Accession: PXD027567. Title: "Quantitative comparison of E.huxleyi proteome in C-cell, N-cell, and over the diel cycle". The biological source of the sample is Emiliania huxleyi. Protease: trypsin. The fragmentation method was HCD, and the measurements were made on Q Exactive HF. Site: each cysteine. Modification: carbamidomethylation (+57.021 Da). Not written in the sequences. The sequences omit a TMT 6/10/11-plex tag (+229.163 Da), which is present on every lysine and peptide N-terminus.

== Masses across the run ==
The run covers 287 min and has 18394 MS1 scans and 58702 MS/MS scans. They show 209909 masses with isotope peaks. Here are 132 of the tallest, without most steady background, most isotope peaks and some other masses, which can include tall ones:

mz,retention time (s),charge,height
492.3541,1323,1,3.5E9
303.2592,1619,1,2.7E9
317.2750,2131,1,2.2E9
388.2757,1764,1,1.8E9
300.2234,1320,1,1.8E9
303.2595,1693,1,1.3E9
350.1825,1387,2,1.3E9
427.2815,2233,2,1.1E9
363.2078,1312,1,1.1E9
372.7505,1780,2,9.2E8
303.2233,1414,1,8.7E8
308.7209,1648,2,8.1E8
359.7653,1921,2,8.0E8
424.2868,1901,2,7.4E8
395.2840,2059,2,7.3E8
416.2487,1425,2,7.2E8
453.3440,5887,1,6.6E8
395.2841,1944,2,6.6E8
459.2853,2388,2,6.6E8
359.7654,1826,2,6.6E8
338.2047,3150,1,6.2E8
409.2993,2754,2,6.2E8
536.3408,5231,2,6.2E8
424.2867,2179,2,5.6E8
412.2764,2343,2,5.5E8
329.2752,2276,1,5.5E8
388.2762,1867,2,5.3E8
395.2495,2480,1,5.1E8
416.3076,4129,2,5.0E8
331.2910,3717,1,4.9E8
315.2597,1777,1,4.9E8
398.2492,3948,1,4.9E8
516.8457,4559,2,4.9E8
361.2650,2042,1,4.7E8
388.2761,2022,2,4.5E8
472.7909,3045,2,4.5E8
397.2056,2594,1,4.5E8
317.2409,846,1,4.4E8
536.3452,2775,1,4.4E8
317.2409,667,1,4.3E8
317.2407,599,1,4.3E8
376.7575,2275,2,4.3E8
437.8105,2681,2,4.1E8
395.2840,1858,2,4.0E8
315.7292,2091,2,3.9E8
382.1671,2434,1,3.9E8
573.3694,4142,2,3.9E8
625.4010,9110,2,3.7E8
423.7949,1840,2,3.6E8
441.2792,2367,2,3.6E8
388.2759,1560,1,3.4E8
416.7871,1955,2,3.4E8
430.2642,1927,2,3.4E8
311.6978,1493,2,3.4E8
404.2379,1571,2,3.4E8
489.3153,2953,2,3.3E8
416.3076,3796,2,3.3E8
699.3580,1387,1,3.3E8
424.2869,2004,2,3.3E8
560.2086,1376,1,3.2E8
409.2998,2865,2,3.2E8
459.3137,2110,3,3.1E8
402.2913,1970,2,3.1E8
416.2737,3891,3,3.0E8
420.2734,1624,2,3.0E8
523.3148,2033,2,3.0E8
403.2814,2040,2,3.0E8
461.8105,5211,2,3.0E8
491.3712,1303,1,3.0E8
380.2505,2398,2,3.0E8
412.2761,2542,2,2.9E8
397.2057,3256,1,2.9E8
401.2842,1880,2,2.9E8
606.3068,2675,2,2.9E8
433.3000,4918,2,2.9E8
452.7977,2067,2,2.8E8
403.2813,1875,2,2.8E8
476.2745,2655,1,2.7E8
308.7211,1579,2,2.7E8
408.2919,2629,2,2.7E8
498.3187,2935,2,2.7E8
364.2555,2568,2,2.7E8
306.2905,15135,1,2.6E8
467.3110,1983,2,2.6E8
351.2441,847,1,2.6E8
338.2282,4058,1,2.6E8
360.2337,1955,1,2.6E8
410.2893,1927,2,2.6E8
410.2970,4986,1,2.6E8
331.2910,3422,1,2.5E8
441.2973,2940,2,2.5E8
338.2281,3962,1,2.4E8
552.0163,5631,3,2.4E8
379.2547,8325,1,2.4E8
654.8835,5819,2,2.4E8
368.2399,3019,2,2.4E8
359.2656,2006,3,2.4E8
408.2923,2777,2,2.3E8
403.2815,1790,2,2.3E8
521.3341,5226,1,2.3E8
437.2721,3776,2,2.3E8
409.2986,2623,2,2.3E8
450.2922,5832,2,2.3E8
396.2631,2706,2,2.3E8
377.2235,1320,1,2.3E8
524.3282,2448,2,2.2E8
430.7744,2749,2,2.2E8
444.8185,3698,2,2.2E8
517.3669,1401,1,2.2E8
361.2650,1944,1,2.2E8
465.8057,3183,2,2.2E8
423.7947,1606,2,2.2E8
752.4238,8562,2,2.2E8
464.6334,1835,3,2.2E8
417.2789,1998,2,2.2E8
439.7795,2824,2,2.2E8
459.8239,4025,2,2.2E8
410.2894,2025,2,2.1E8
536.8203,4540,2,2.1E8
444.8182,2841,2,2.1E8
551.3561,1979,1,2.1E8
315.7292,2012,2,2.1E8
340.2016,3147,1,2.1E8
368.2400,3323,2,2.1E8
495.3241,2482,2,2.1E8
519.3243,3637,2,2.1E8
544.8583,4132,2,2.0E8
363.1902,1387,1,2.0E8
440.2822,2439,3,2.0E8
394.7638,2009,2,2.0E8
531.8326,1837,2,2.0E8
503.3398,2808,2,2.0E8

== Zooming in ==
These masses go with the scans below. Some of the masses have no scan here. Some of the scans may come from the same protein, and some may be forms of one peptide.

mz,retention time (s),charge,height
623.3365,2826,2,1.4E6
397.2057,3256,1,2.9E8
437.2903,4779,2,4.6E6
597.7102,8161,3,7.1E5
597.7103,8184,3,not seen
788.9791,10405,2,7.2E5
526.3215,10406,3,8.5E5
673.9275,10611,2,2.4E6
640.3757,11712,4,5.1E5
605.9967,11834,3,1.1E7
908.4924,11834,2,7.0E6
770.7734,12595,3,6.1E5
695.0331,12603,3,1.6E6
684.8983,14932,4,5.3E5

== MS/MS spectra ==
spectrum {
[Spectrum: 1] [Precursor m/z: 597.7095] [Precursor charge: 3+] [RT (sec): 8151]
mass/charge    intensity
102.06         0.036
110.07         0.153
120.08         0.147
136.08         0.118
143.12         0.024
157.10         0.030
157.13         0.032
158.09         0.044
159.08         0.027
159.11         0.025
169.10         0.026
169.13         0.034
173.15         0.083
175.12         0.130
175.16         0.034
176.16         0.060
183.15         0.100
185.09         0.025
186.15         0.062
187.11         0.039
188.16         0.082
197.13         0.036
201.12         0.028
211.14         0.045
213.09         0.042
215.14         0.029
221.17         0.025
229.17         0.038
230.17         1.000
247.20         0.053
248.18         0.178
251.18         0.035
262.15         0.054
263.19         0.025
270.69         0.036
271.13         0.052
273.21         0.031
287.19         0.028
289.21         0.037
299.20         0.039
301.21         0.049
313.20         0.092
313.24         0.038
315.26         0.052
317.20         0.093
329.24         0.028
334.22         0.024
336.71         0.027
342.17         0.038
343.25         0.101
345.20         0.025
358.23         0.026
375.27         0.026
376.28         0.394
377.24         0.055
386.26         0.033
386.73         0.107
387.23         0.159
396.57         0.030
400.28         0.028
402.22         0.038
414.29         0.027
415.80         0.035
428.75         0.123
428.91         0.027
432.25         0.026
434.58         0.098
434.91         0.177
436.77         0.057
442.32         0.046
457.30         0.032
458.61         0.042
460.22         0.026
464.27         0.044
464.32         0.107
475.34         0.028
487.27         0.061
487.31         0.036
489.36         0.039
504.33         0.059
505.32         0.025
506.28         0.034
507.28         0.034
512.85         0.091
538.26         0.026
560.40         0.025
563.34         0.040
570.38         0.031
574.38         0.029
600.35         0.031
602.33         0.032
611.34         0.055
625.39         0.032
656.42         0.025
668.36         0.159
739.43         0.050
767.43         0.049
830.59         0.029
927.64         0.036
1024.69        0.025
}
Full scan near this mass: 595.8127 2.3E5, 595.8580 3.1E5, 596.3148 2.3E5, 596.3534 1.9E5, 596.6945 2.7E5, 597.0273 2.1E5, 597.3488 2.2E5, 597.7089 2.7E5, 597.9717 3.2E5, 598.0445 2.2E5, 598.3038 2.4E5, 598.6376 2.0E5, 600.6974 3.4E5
Peaks accounted for: 230.17 tag ion; 376.28 y(1); 668.36 b(4); 120.08 immonium F; 464.32 y(4)^2+; 317.20 b(1); 512.85 y(5)^2+; 504.33 y(5)-NH3^2+; 611.34 b(3); 739.43 a(5); 767.43 b(5); 464.27 b(2); 289.21 a(1); 927.64 y(4); 415.80 y(3)^2+; 830.59 y(3); 1024.69 y(5)
Proposed sequence: SFFGVPPPKK
Confidence: 0.99
From: glutamate--tRNA ligase (EHUX00137_LOCUS41600, A0A6U8S957)

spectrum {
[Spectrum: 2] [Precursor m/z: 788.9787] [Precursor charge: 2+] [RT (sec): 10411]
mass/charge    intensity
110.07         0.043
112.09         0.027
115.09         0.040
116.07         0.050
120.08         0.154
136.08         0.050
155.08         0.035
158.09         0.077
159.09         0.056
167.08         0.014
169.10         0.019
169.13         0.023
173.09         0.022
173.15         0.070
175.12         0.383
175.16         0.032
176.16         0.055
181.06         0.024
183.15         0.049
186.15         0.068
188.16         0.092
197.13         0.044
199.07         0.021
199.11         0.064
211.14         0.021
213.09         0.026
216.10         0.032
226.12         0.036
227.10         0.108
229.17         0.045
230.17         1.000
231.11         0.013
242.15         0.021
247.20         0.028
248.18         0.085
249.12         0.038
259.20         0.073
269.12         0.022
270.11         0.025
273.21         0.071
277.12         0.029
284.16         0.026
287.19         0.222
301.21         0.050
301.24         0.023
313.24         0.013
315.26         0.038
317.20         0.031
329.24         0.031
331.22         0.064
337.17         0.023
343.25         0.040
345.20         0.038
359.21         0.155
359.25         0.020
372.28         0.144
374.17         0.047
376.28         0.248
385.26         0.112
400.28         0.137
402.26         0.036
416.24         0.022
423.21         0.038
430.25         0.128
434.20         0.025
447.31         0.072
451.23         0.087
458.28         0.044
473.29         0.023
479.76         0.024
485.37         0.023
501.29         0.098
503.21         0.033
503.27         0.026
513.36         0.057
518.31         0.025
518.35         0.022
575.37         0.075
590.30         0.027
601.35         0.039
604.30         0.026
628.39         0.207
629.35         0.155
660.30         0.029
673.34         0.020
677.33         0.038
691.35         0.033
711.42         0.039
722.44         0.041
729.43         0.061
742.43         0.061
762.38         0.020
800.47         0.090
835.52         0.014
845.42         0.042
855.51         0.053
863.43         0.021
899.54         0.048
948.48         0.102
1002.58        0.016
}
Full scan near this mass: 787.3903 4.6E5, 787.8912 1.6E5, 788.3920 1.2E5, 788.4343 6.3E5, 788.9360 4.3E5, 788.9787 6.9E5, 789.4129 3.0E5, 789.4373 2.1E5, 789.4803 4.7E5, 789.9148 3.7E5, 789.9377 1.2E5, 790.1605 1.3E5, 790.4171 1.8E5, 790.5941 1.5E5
Peaks accounted for: 230.17 tag ion; 376.28 y(1); 629.35 b(4); 359.21 b(1); 120.08 immonium F; 430.25 b(2); 501.29 b(3); 575.37 y(4); 447.31 y(2); 331.22 a(1); 742.43 b(5); 855.51 b(6); 722.44 y(5); 601.35 a(4); 402.26 a(2); 473.29 a(3); 518.35 y(3); 359.25 y(1)-NH3; 1002.58 b(7); 835.52 y(6)
Proposed sequence: EAAQLLFGAAK
Confidence: 0.99
From: glutamate--tRNA ligase (EHUX00137_LOCUS41600, A0A6U8S957)

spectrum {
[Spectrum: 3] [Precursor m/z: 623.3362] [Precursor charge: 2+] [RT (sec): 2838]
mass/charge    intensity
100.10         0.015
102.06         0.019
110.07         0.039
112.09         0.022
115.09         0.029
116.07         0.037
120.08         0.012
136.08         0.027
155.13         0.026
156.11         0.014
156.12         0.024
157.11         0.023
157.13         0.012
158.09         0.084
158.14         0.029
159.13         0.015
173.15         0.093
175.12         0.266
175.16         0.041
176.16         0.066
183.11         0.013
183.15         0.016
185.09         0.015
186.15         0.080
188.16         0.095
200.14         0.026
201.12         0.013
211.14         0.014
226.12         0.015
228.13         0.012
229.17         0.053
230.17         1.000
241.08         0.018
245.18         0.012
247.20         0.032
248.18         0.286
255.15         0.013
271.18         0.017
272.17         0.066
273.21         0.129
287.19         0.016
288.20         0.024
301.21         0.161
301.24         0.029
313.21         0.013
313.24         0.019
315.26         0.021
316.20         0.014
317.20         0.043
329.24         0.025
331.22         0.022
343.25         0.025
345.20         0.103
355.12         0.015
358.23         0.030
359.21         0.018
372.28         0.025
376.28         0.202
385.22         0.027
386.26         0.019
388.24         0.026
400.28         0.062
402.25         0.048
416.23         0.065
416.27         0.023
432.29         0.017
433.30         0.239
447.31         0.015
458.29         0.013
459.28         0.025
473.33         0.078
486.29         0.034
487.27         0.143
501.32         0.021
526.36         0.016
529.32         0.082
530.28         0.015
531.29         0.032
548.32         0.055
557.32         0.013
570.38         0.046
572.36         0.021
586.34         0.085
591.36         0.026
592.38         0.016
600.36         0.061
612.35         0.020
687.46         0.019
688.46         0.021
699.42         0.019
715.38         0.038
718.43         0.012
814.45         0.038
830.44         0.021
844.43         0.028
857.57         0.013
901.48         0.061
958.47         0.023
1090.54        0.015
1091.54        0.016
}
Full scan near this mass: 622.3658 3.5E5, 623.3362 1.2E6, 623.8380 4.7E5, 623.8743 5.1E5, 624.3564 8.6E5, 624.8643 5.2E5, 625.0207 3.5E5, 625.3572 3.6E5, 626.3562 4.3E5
Peaks accounted for: 230.17 tag ion; 175.12 y(1); 487.27 b(3); 345.20 b(1); 586.34 b(4); 158.09 y(1)-NH3; 416.23 b(2); 901.48 y(8); 402.25 y(3); 317.20 a(1); 715.38 b(5); 531.29 y(4); 844.43 b(6); 385.22 y(3)-NH3; 388.24 a(2); 459.28 a(3); 288.20 y(2); 157.11 y(1)-H2O; 958.47 b(7); 112.09 immonium R-NH3; 830.44 y(7); 102.06 immonium E; 271.18 y(2)-NH3
Proposed sequence: DAAVEENLR
Confidence: 0.99
From: glutamate--tRNA ligase (EHUX00137_LOCUS41600, A0A6U8S957)

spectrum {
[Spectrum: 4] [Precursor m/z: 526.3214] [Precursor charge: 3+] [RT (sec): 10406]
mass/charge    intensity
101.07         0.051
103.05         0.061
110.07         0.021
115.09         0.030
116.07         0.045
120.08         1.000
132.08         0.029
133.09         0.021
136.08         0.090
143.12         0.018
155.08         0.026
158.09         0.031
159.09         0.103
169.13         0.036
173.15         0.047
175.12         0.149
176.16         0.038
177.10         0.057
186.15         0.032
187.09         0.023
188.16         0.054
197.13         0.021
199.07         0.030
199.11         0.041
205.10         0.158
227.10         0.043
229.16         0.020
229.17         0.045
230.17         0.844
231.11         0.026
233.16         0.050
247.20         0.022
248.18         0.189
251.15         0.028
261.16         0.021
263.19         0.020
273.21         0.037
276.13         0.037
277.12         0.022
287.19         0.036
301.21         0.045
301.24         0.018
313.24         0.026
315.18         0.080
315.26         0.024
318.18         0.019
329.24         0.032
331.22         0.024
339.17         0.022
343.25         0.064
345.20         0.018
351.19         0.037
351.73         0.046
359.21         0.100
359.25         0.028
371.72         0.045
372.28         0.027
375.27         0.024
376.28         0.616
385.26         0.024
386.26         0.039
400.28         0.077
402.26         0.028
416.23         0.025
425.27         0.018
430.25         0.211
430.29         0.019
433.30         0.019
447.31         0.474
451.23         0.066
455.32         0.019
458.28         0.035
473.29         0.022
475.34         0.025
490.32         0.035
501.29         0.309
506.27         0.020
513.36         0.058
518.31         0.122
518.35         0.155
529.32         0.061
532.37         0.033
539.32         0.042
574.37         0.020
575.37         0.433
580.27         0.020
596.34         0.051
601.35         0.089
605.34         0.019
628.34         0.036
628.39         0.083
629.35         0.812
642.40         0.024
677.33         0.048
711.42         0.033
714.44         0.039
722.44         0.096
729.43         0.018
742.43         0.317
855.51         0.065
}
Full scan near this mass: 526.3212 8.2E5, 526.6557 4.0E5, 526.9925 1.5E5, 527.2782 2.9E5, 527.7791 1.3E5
Same neutral mass as scan 2, at another charge and at about the same time. Recurring here: scan 2's b(4), b(5), b(6), y(1), y(2), y(3), y(4) and y(5).
Peaks accounted for: 120.08 immonium F; 230.17 tag ion; 629.35 b(4); 376.28 y(1); 447.31 y(2); 575.37 y(4); 742.43 b(5); 501.29 b(3); 430.25 b(2); 205.10 int. FG; 518.35 y(3); 359.21 b(1); 722.44 y(5); 601.35 a(4); 855.51 b(6); 177.10 int. FG-CO; 101.07 immonium Q; 233.16 int. LF-CO; 714.44 a(5); 276.13 int. FGA; 402.26 a(2); 359.25 y(1)-NH3; 331.22 a(1); 473.29 a(3); 261.16 int. LF; 318.18 int. LFG; 430.29 y(2)-NH3
Proposed sequence: EAAQLLFGAAK
Confidence: 0.99
From: glutamate--tRNA ligase (EHUX00137_LOCUS41600, A0A6U8S957)

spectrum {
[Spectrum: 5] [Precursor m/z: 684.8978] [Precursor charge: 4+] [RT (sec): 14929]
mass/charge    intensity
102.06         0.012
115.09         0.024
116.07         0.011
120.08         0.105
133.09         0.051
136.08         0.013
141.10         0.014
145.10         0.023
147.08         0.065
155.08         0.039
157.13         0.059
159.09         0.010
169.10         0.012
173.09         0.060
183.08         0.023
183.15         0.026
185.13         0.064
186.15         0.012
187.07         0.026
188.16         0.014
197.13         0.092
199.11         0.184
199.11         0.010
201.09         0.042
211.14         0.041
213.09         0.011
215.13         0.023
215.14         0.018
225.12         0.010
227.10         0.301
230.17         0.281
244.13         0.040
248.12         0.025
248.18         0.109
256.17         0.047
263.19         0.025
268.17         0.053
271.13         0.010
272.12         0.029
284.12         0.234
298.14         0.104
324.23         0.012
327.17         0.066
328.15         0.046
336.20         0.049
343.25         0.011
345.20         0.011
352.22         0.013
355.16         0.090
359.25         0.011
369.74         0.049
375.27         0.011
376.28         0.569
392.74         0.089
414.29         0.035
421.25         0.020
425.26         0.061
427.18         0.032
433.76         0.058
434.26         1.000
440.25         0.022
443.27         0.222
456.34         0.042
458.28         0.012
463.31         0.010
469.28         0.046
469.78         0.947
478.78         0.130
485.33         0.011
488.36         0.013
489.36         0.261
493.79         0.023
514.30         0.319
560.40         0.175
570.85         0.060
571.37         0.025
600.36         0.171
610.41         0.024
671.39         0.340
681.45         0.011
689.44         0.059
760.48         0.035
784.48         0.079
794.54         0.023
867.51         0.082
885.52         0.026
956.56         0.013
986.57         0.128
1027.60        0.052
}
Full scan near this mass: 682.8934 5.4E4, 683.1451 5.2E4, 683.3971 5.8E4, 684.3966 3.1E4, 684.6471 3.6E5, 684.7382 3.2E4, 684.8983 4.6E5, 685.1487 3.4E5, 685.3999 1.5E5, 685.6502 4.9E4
Peaks accounted for: 376.28 y(1); 671.39 b(5); 230.17 tag ion; 489.36 y(2); 284.12 int. PEG; 560.40 y(3); 600.36 b(4); 986.57 y(7); 298.14 int. APE; 355.16 int. PEGA; 867.51 b(7)-H2O; 784.48 b(6); 689.44 y(4); 1027.60 b(9); 256.17 int. AAL; 244.13 int. TAA; 414.29 b(2); 760.48 y(5); 427.18 int. PEAE; 272.12 int. AEA; 885.52 b(7); 493.79 y(7)^2+; 956.56 b(8); 102.06 immonium E; 359.25 y(1)-NH3; 485.33 b(3)
Proposed sequence: ALADAITAALAALPEGAPEAEALK at M+1
Confidence: 0.99
From: glutamate--tRNA ligase (EHUX00137_LOCUS41600, A0A6U8S957)

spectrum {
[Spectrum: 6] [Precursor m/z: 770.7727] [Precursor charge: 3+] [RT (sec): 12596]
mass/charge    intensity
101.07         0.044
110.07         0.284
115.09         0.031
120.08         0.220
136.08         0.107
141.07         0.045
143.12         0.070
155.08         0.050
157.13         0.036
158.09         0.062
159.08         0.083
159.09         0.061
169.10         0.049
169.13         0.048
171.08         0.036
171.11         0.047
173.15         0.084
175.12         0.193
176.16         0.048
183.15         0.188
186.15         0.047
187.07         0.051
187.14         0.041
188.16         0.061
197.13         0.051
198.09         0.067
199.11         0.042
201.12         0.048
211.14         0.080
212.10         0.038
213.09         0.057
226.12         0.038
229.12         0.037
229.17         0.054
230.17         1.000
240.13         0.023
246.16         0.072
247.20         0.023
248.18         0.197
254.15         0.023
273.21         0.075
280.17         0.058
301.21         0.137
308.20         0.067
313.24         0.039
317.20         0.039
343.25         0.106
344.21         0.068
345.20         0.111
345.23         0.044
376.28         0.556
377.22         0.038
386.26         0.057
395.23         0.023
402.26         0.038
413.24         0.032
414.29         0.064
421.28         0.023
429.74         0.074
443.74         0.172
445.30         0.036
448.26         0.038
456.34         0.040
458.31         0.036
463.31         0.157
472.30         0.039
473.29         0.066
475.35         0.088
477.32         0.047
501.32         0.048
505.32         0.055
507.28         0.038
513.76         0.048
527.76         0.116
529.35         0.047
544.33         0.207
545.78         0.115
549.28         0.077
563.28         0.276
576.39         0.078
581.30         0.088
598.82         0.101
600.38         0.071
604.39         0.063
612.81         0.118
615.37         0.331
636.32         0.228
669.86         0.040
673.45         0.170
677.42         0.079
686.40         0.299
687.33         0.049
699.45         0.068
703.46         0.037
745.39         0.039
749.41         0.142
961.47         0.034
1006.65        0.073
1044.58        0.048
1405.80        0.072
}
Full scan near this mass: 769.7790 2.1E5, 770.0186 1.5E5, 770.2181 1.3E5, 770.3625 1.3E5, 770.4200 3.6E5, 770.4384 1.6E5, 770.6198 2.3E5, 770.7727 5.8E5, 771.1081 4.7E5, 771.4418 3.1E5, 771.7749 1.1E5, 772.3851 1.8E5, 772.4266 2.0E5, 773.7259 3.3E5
Peaks accounted for: 230.17 tag ion; 110.07 immonium H; 636.32 b(3); 120.08 immonium F; 175.12 y(1); 443.74 b(5)^2+; 749.41 b(4); 545.78 b(7)^2+; 136.08 immonium Y; 581.30 b(8)^2+; 1006.65 y(10); 246.16 y(2); 699.45 y(7); 344.21 b(1); 308.20 int. PPL; 158.09 y(1)-NH3; 507.28 b(2); 421.28 int. PPLL; 240.13 int. AAP
Proposed sequence: NYELHFGAAAPPLLAVVAAR at M+1
Confidence: 0.99
From: glutamate--tRNA ligase (EHUX00137_LOCUS41600, A0A6U8S957)

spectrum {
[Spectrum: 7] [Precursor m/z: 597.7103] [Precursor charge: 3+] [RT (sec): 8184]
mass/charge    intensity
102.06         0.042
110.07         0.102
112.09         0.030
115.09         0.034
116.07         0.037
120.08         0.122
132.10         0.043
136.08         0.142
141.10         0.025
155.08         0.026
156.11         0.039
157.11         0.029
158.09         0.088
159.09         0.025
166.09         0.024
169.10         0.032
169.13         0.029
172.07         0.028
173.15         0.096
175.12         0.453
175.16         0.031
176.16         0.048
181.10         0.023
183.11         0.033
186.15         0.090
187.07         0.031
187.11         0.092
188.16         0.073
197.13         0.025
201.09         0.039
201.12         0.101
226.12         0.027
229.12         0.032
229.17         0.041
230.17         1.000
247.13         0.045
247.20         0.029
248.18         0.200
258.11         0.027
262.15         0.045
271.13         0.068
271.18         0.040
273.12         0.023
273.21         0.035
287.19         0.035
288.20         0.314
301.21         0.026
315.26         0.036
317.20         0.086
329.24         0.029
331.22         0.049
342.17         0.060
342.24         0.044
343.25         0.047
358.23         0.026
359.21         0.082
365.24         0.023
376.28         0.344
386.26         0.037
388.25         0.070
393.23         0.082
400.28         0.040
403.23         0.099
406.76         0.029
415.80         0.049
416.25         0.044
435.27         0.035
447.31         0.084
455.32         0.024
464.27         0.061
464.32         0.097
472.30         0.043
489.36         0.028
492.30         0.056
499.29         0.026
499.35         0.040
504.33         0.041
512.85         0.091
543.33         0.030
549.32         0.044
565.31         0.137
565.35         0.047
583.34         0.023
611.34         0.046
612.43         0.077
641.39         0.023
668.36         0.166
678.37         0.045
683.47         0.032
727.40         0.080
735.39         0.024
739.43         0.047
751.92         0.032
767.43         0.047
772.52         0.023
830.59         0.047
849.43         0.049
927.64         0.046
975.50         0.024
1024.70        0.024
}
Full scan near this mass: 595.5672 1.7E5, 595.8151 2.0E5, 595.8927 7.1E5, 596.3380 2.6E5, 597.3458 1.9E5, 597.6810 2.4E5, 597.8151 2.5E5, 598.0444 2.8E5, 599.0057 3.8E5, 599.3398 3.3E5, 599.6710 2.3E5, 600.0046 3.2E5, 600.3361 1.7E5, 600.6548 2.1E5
The same precursor as scan 1. Recurring here: that scan's b(5), y(1), y(3), y(3)^2+, y(4), y(4)^2+, y(5) and y(5)^2+.
Peaks accounted for: 230.17 tag ion; 376.28 y(1); 668.36 b(4); 120.08 immonium F; 464.32 y(4)^2+; 512.85 y(5)^2+; 317.20 b(1); 464.27 b(2); 415.80 y(3)^2+; 830.59 y(3); 767.43 b(5); 739.43 a(5); 927.64 y(4); 611.34 b(3); 504.33 y(5)-NH3^2+; 1024.70 y(5); 583.34 a(3)
Proposed sequence: SFFGVPPPKK
Confidence: 0.99
From: glutamate--tRNA ligase (EHUX00137_LOCUS41600, A0A6U8S957)

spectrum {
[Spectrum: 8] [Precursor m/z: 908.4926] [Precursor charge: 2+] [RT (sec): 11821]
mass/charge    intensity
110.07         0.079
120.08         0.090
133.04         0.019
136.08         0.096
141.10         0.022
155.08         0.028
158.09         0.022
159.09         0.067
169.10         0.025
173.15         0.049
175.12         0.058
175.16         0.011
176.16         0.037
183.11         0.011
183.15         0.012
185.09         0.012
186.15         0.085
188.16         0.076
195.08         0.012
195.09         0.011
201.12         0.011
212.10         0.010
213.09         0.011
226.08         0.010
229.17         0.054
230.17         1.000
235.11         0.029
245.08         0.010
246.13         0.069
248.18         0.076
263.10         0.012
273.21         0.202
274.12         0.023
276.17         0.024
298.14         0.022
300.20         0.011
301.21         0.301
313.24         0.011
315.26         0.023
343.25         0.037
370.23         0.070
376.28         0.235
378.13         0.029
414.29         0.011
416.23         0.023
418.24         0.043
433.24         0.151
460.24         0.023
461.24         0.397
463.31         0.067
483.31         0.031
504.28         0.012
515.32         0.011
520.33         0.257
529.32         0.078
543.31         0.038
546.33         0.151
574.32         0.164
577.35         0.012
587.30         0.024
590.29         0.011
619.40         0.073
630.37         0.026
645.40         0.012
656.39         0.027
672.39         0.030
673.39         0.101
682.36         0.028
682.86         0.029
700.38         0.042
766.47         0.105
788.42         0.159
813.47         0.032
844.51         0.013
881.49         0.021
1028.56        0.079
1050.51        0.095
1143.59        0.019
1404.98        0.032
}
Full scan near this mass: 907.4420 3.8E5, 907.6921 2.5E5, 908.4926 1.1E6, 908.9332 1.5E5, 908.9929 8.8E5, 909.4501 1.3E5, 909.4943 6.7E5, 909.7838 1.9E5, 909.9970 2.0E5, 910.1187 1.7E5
Peaks accounted for: 230.17 tag ion; 461.24 b(2); 301.21 b(1); 520.33 y(3); 376.28 y(1); 273.21 a(1); 574.32 b(3); 788.42 b(5); 433.24 a(2); 546.33 a(3); 766.47 y(5); 673.39 b(4); 1050.51 b(7); 120.08 immonium F; 1028.56 y(7); 619.40 y(4); 246.13 int. CI-CO; 463.31 y(2); 378.13 int. DFD; 235.11 int. DF-CO; 274.12 int. CI; 881.49 y(6); 1143.59 y(8); 133.04 immonium C(cam); 263.10 int. DF; 645.40 a(4)
Proposed sequence: ACIVDFDFVGSK
Confidence: 0.99
From: 60S acidic ribosomal protein P0 (EMIHUDRAFT_456254, R1D864)

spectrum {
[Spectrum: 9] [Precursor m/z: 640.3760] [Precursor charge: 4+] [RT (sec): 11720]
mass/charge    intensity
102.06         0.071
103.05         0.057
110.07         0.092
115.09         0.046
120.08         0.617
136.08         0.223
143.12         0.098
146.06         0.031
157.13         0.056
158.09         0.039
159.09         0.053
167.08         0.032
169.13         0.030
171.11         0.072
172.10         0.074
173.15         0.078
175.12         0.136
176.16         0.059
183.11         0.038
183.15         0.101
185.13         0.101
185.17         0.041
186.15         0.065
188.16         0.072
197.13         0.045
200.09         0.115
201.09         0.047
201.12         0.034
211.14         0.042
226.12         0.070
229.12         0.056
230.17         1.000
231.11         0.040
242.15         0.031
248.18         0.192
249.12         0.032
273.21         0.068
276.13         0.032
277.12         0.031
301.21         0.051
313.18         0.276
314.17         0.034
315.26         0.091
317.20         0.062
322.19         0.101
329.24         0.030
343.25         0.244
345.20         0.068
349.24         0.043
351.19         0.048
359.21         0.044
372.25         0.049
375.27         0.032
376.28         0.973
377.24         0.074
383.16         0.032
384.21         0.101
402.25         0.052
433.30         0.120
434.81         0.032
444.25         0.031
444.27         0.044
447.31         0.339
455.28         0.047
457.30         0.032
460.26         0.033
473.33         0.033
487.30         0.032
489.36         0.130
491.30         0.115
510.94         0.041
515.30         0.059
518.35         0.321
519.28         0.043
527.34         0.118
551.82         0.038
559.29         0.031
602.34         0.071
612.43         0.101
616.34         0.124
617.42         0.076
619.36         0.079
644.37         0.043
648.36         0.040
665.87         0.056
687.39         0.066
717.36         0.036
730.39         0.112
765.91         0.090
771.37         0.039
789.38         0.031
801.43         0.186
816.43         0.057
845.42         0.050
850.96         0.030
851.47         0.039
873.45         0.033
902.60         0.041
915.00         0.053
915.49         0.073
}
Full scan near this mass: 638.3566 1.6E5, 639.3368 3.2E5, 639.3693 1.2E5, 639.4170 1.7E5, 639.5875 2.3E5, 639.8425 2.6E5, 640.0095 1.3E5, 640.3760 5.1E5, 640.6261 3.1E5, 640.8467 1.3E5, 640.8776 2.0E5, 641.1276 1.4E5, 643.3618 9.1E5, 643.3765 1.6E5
Peaks accounted for: 230.17 tag ion; 376.28 y(1); 447.31 y(2); 518.35 y(3); 801.43 b(12)^2+; 616.34 b(8)^2+; 730.39 b(10)^2+; 765.91 b(11)^2+; 617.42 y(4); 915.49 b(15)^2+ M+1; 102.06 immonium E; 665.87 b(9)^2+; 915.00 b(15)^2+; 851.47 b(13)^2+ M+1; 551.82 b(7)^2+; 487.30 b(6)^2+; 242.15 int. AAV; 850.96 b(13)^2+
Proposed sequence: NSGAGKEEVEAAVAGLVAAK
Confidence: 0.99
From: a variant or close relative of glutamate--tRNA ligase (EHUX00137_LOCUS41600, A0A6U8S957)

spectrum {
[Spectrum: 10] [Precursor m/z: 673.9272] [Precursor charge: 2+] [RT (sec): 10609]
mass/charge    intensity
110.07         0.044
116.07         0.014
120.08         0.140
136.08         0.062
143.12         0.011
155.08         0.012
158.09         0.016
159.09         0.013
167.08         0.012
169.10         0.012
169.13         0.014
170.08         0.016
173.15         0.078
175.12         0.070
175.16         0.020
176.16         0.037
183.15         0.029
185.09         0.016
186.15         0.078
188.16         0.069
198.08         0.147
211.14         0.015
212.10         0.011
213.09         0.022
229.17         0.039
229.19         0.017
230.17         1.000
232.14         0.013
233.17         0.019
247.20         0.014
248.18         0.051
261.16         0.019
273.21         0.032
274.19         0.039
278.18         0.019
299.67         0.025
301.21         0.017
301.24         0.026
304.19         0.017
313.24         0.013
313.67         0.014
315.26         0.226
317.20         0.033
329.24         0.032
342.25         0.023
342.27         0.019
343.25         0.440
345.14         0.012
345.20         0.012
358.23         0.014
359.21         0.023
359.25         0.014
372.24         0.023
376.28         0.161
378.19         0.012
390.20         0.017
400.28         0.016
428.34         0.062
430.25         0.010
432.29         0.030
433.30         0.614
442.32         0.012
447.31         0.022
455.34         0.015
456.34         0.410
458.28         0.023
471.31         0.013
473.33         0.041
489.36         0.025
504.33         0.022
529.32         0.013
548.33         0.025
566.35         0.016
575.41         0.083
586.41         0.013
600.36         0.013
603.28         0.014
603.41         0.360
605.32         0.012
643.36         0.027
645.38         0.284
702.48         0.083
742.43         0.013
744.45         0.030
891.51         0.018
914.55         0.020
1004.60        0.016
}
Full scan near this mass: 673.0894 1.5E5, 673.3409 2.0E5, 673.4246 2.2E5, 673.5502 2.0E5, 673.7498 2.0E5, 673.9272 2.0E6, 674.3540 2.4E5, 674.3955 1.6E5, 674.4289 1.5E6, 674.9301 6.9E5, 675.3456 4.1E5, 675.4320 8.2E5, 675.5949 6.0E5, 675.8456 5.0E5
Peaks accounted for: 230.17 tag ion; 433.30 y(2); 343.25 b(1); 456.34 b(2); 603.41 b(3); 645.38 y(4); 315.26 a(1); 376.28 y(1); 120.08 immonium F; 575.41 a(3); 702.48 b(4); 428.34 a(2); 744.45 y(5); 548.33 y(3); 213.09 int. PD; 914.55 b(6); 233.17 int. LF-CO; 261.16 int. LF; 891.51 y(6); 185.09 int. PD-CO; 1004.60 y(7); 359.25 y(1)-NH3
Proposed sequence: LLFVPDGK
Confidence: 0.99
From: glutamate--tRNA ligase (EHUX00137_LOCUS41600, A0A6U8S957)

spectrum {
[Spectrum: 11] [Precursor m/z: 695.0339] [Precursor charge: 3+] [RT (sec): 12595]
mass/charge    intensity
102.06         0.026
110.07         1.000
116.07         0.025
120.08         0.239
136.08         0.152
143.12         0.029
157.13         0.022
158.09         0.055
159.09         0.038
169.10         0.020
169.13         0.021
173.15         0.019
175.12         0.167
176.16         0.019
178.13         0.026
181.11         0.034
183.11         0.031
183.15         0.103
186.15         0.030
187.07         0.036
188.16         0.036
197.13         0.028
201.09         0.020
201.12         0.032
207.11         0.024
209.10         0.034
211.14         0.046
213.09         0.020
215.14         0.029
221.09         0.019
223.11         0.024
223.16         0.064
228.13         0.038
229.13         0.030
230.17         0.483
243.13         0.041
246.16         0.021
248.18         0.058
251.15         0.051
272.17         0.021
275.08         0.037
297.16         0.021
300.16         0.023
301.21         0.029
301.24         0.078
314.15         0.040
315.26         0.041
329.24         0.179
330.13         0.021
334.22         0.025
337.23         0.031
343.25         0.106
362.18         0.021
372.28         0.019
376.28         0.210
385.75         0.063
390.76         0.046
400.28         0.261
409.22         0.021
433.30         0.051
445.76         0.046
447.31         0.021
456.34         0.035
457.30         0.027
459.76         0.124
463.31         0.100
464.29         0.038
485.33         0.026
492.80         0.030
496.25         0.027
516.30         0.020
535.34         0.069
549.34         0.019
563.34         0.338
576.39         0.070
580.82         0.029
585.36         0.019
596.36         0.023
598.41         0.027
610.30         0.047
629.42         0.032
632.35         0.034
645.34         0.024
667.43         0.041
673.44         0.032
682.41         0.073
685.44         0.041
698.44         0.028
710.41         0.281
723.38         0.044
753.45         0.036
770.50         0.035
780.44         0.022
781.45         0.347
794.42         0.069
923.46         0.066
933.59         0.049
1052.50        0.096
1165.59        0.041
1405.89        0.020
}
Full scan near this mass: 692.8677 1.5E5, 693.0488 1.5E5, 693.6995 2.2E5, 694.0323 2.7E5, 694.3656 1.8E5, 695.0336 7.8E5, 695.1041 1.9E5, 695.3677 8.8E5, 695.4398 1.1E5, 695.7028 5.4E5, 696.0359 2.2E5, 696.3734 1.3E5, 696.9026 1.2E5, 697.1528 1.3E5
Peaks accounted for: 110.07 immonium H; 230.17 tag ion; 781.45 b(5); 563.34 b(3); 710.41 b(4); 400.28 b(2); 120.08 immonium F; 329.24 b(1); 175.12 y(1); 136.08 immonium Y; 459.76 b(6)^2+; 1052.50 y(9); 301.24 a(1); 682.41 a(4); 794.42 y(7); 535.34 a(3); 923.46 y(8); 223.16 int. HL-CO; 158.09 y(1)-NH3; 251.15 int. HL; 610.30 y(5); 723.38 y(6); 243.13 int. LE; 1165.59 y(10); 228.13 int. LN; 753.45 a(5); 209.10 int. AH; 181.11 int. AH-CO; 229.13 y(2)-NH3; 580.82 b(8)^2+; 215.14 int. LE-CO; 496.25 y(4); 102.06 immonium E; 645.34 b(9)^2+; 246.16 y(2); 409.22 y(3); 330.13 int. EEA; 201.09 int. EA; 516.30 b(7)^2+; 372.28 a(2)
Proposed sequence: VAYFAHLEEALNSYAR
Confidence: 0.99
From: 60S acidic ribosomal protein P0 (EMIHUDRAFT_456254, R1D864)

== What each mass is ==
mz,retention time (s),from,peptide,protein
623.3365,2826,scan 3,DAAVEENLR,glutamate--tRNA ligase (A0A6U8S957)
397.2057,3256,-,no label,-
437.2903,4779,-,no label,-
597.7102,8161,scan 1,SFFGVPPPKK,glutamate--tRNA ligase (A0A6U8S957)
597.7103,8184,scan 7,SFFGVPPPKK,glutamate--tRNA ligase (A0A6U8S957)
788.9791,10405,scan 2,EAAQLLFGAAK,glutamate--tRNA ligase (A0A6U8S957)
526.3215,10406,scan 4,EAAQLLFGAAK,glutamate--tRNA ligase (A0A6U8S957)
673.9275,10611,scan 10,LLFVPDGK,glutamate--tRNA ligase (A0A6U8S957)
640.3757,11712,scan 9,NSGAGKEEVEAAVAGLVAAK,a variant or close relative of glutamate--tRNA ligase (A0A6U8S957)
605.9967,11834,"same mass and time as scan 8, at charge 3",ACIVDFDFVGSK,60S acidic ribosomal protein P0 (R1D864)
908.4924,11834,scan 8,ACIVDFDFVGSK,60S acidic ribosomal protein P0 (R1D864)
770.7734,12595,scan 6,NYELHFGAAAPPLLAVVAAR at M+1,glutamate--tRNA ligase (A0A6U8S957)
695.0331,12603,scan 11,VAYFAHLEEALNSYAR,60S acidic ribosomal protein P0 (R1D864)
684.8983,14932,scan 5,ALADAITAALAALPEGAPEAEALK at M+1,glutamate--tRNA ligase (A0A6U8S957)

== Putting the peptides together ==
- Scans 1, 2, 3, 4, 5, 6, 7, 9 and 10: 7 peptides of glutamate--tRNA ligase (EHUX00137_LOCUS41600, A0A6U8S957) or of its close relatives.
- Scans 8 and 11: 2 peptides of 60S acidic ribosomal protein P0 (EMIHUDRAFT_456254, R1D864). These scans cover residues 8-35 of its 317 residues.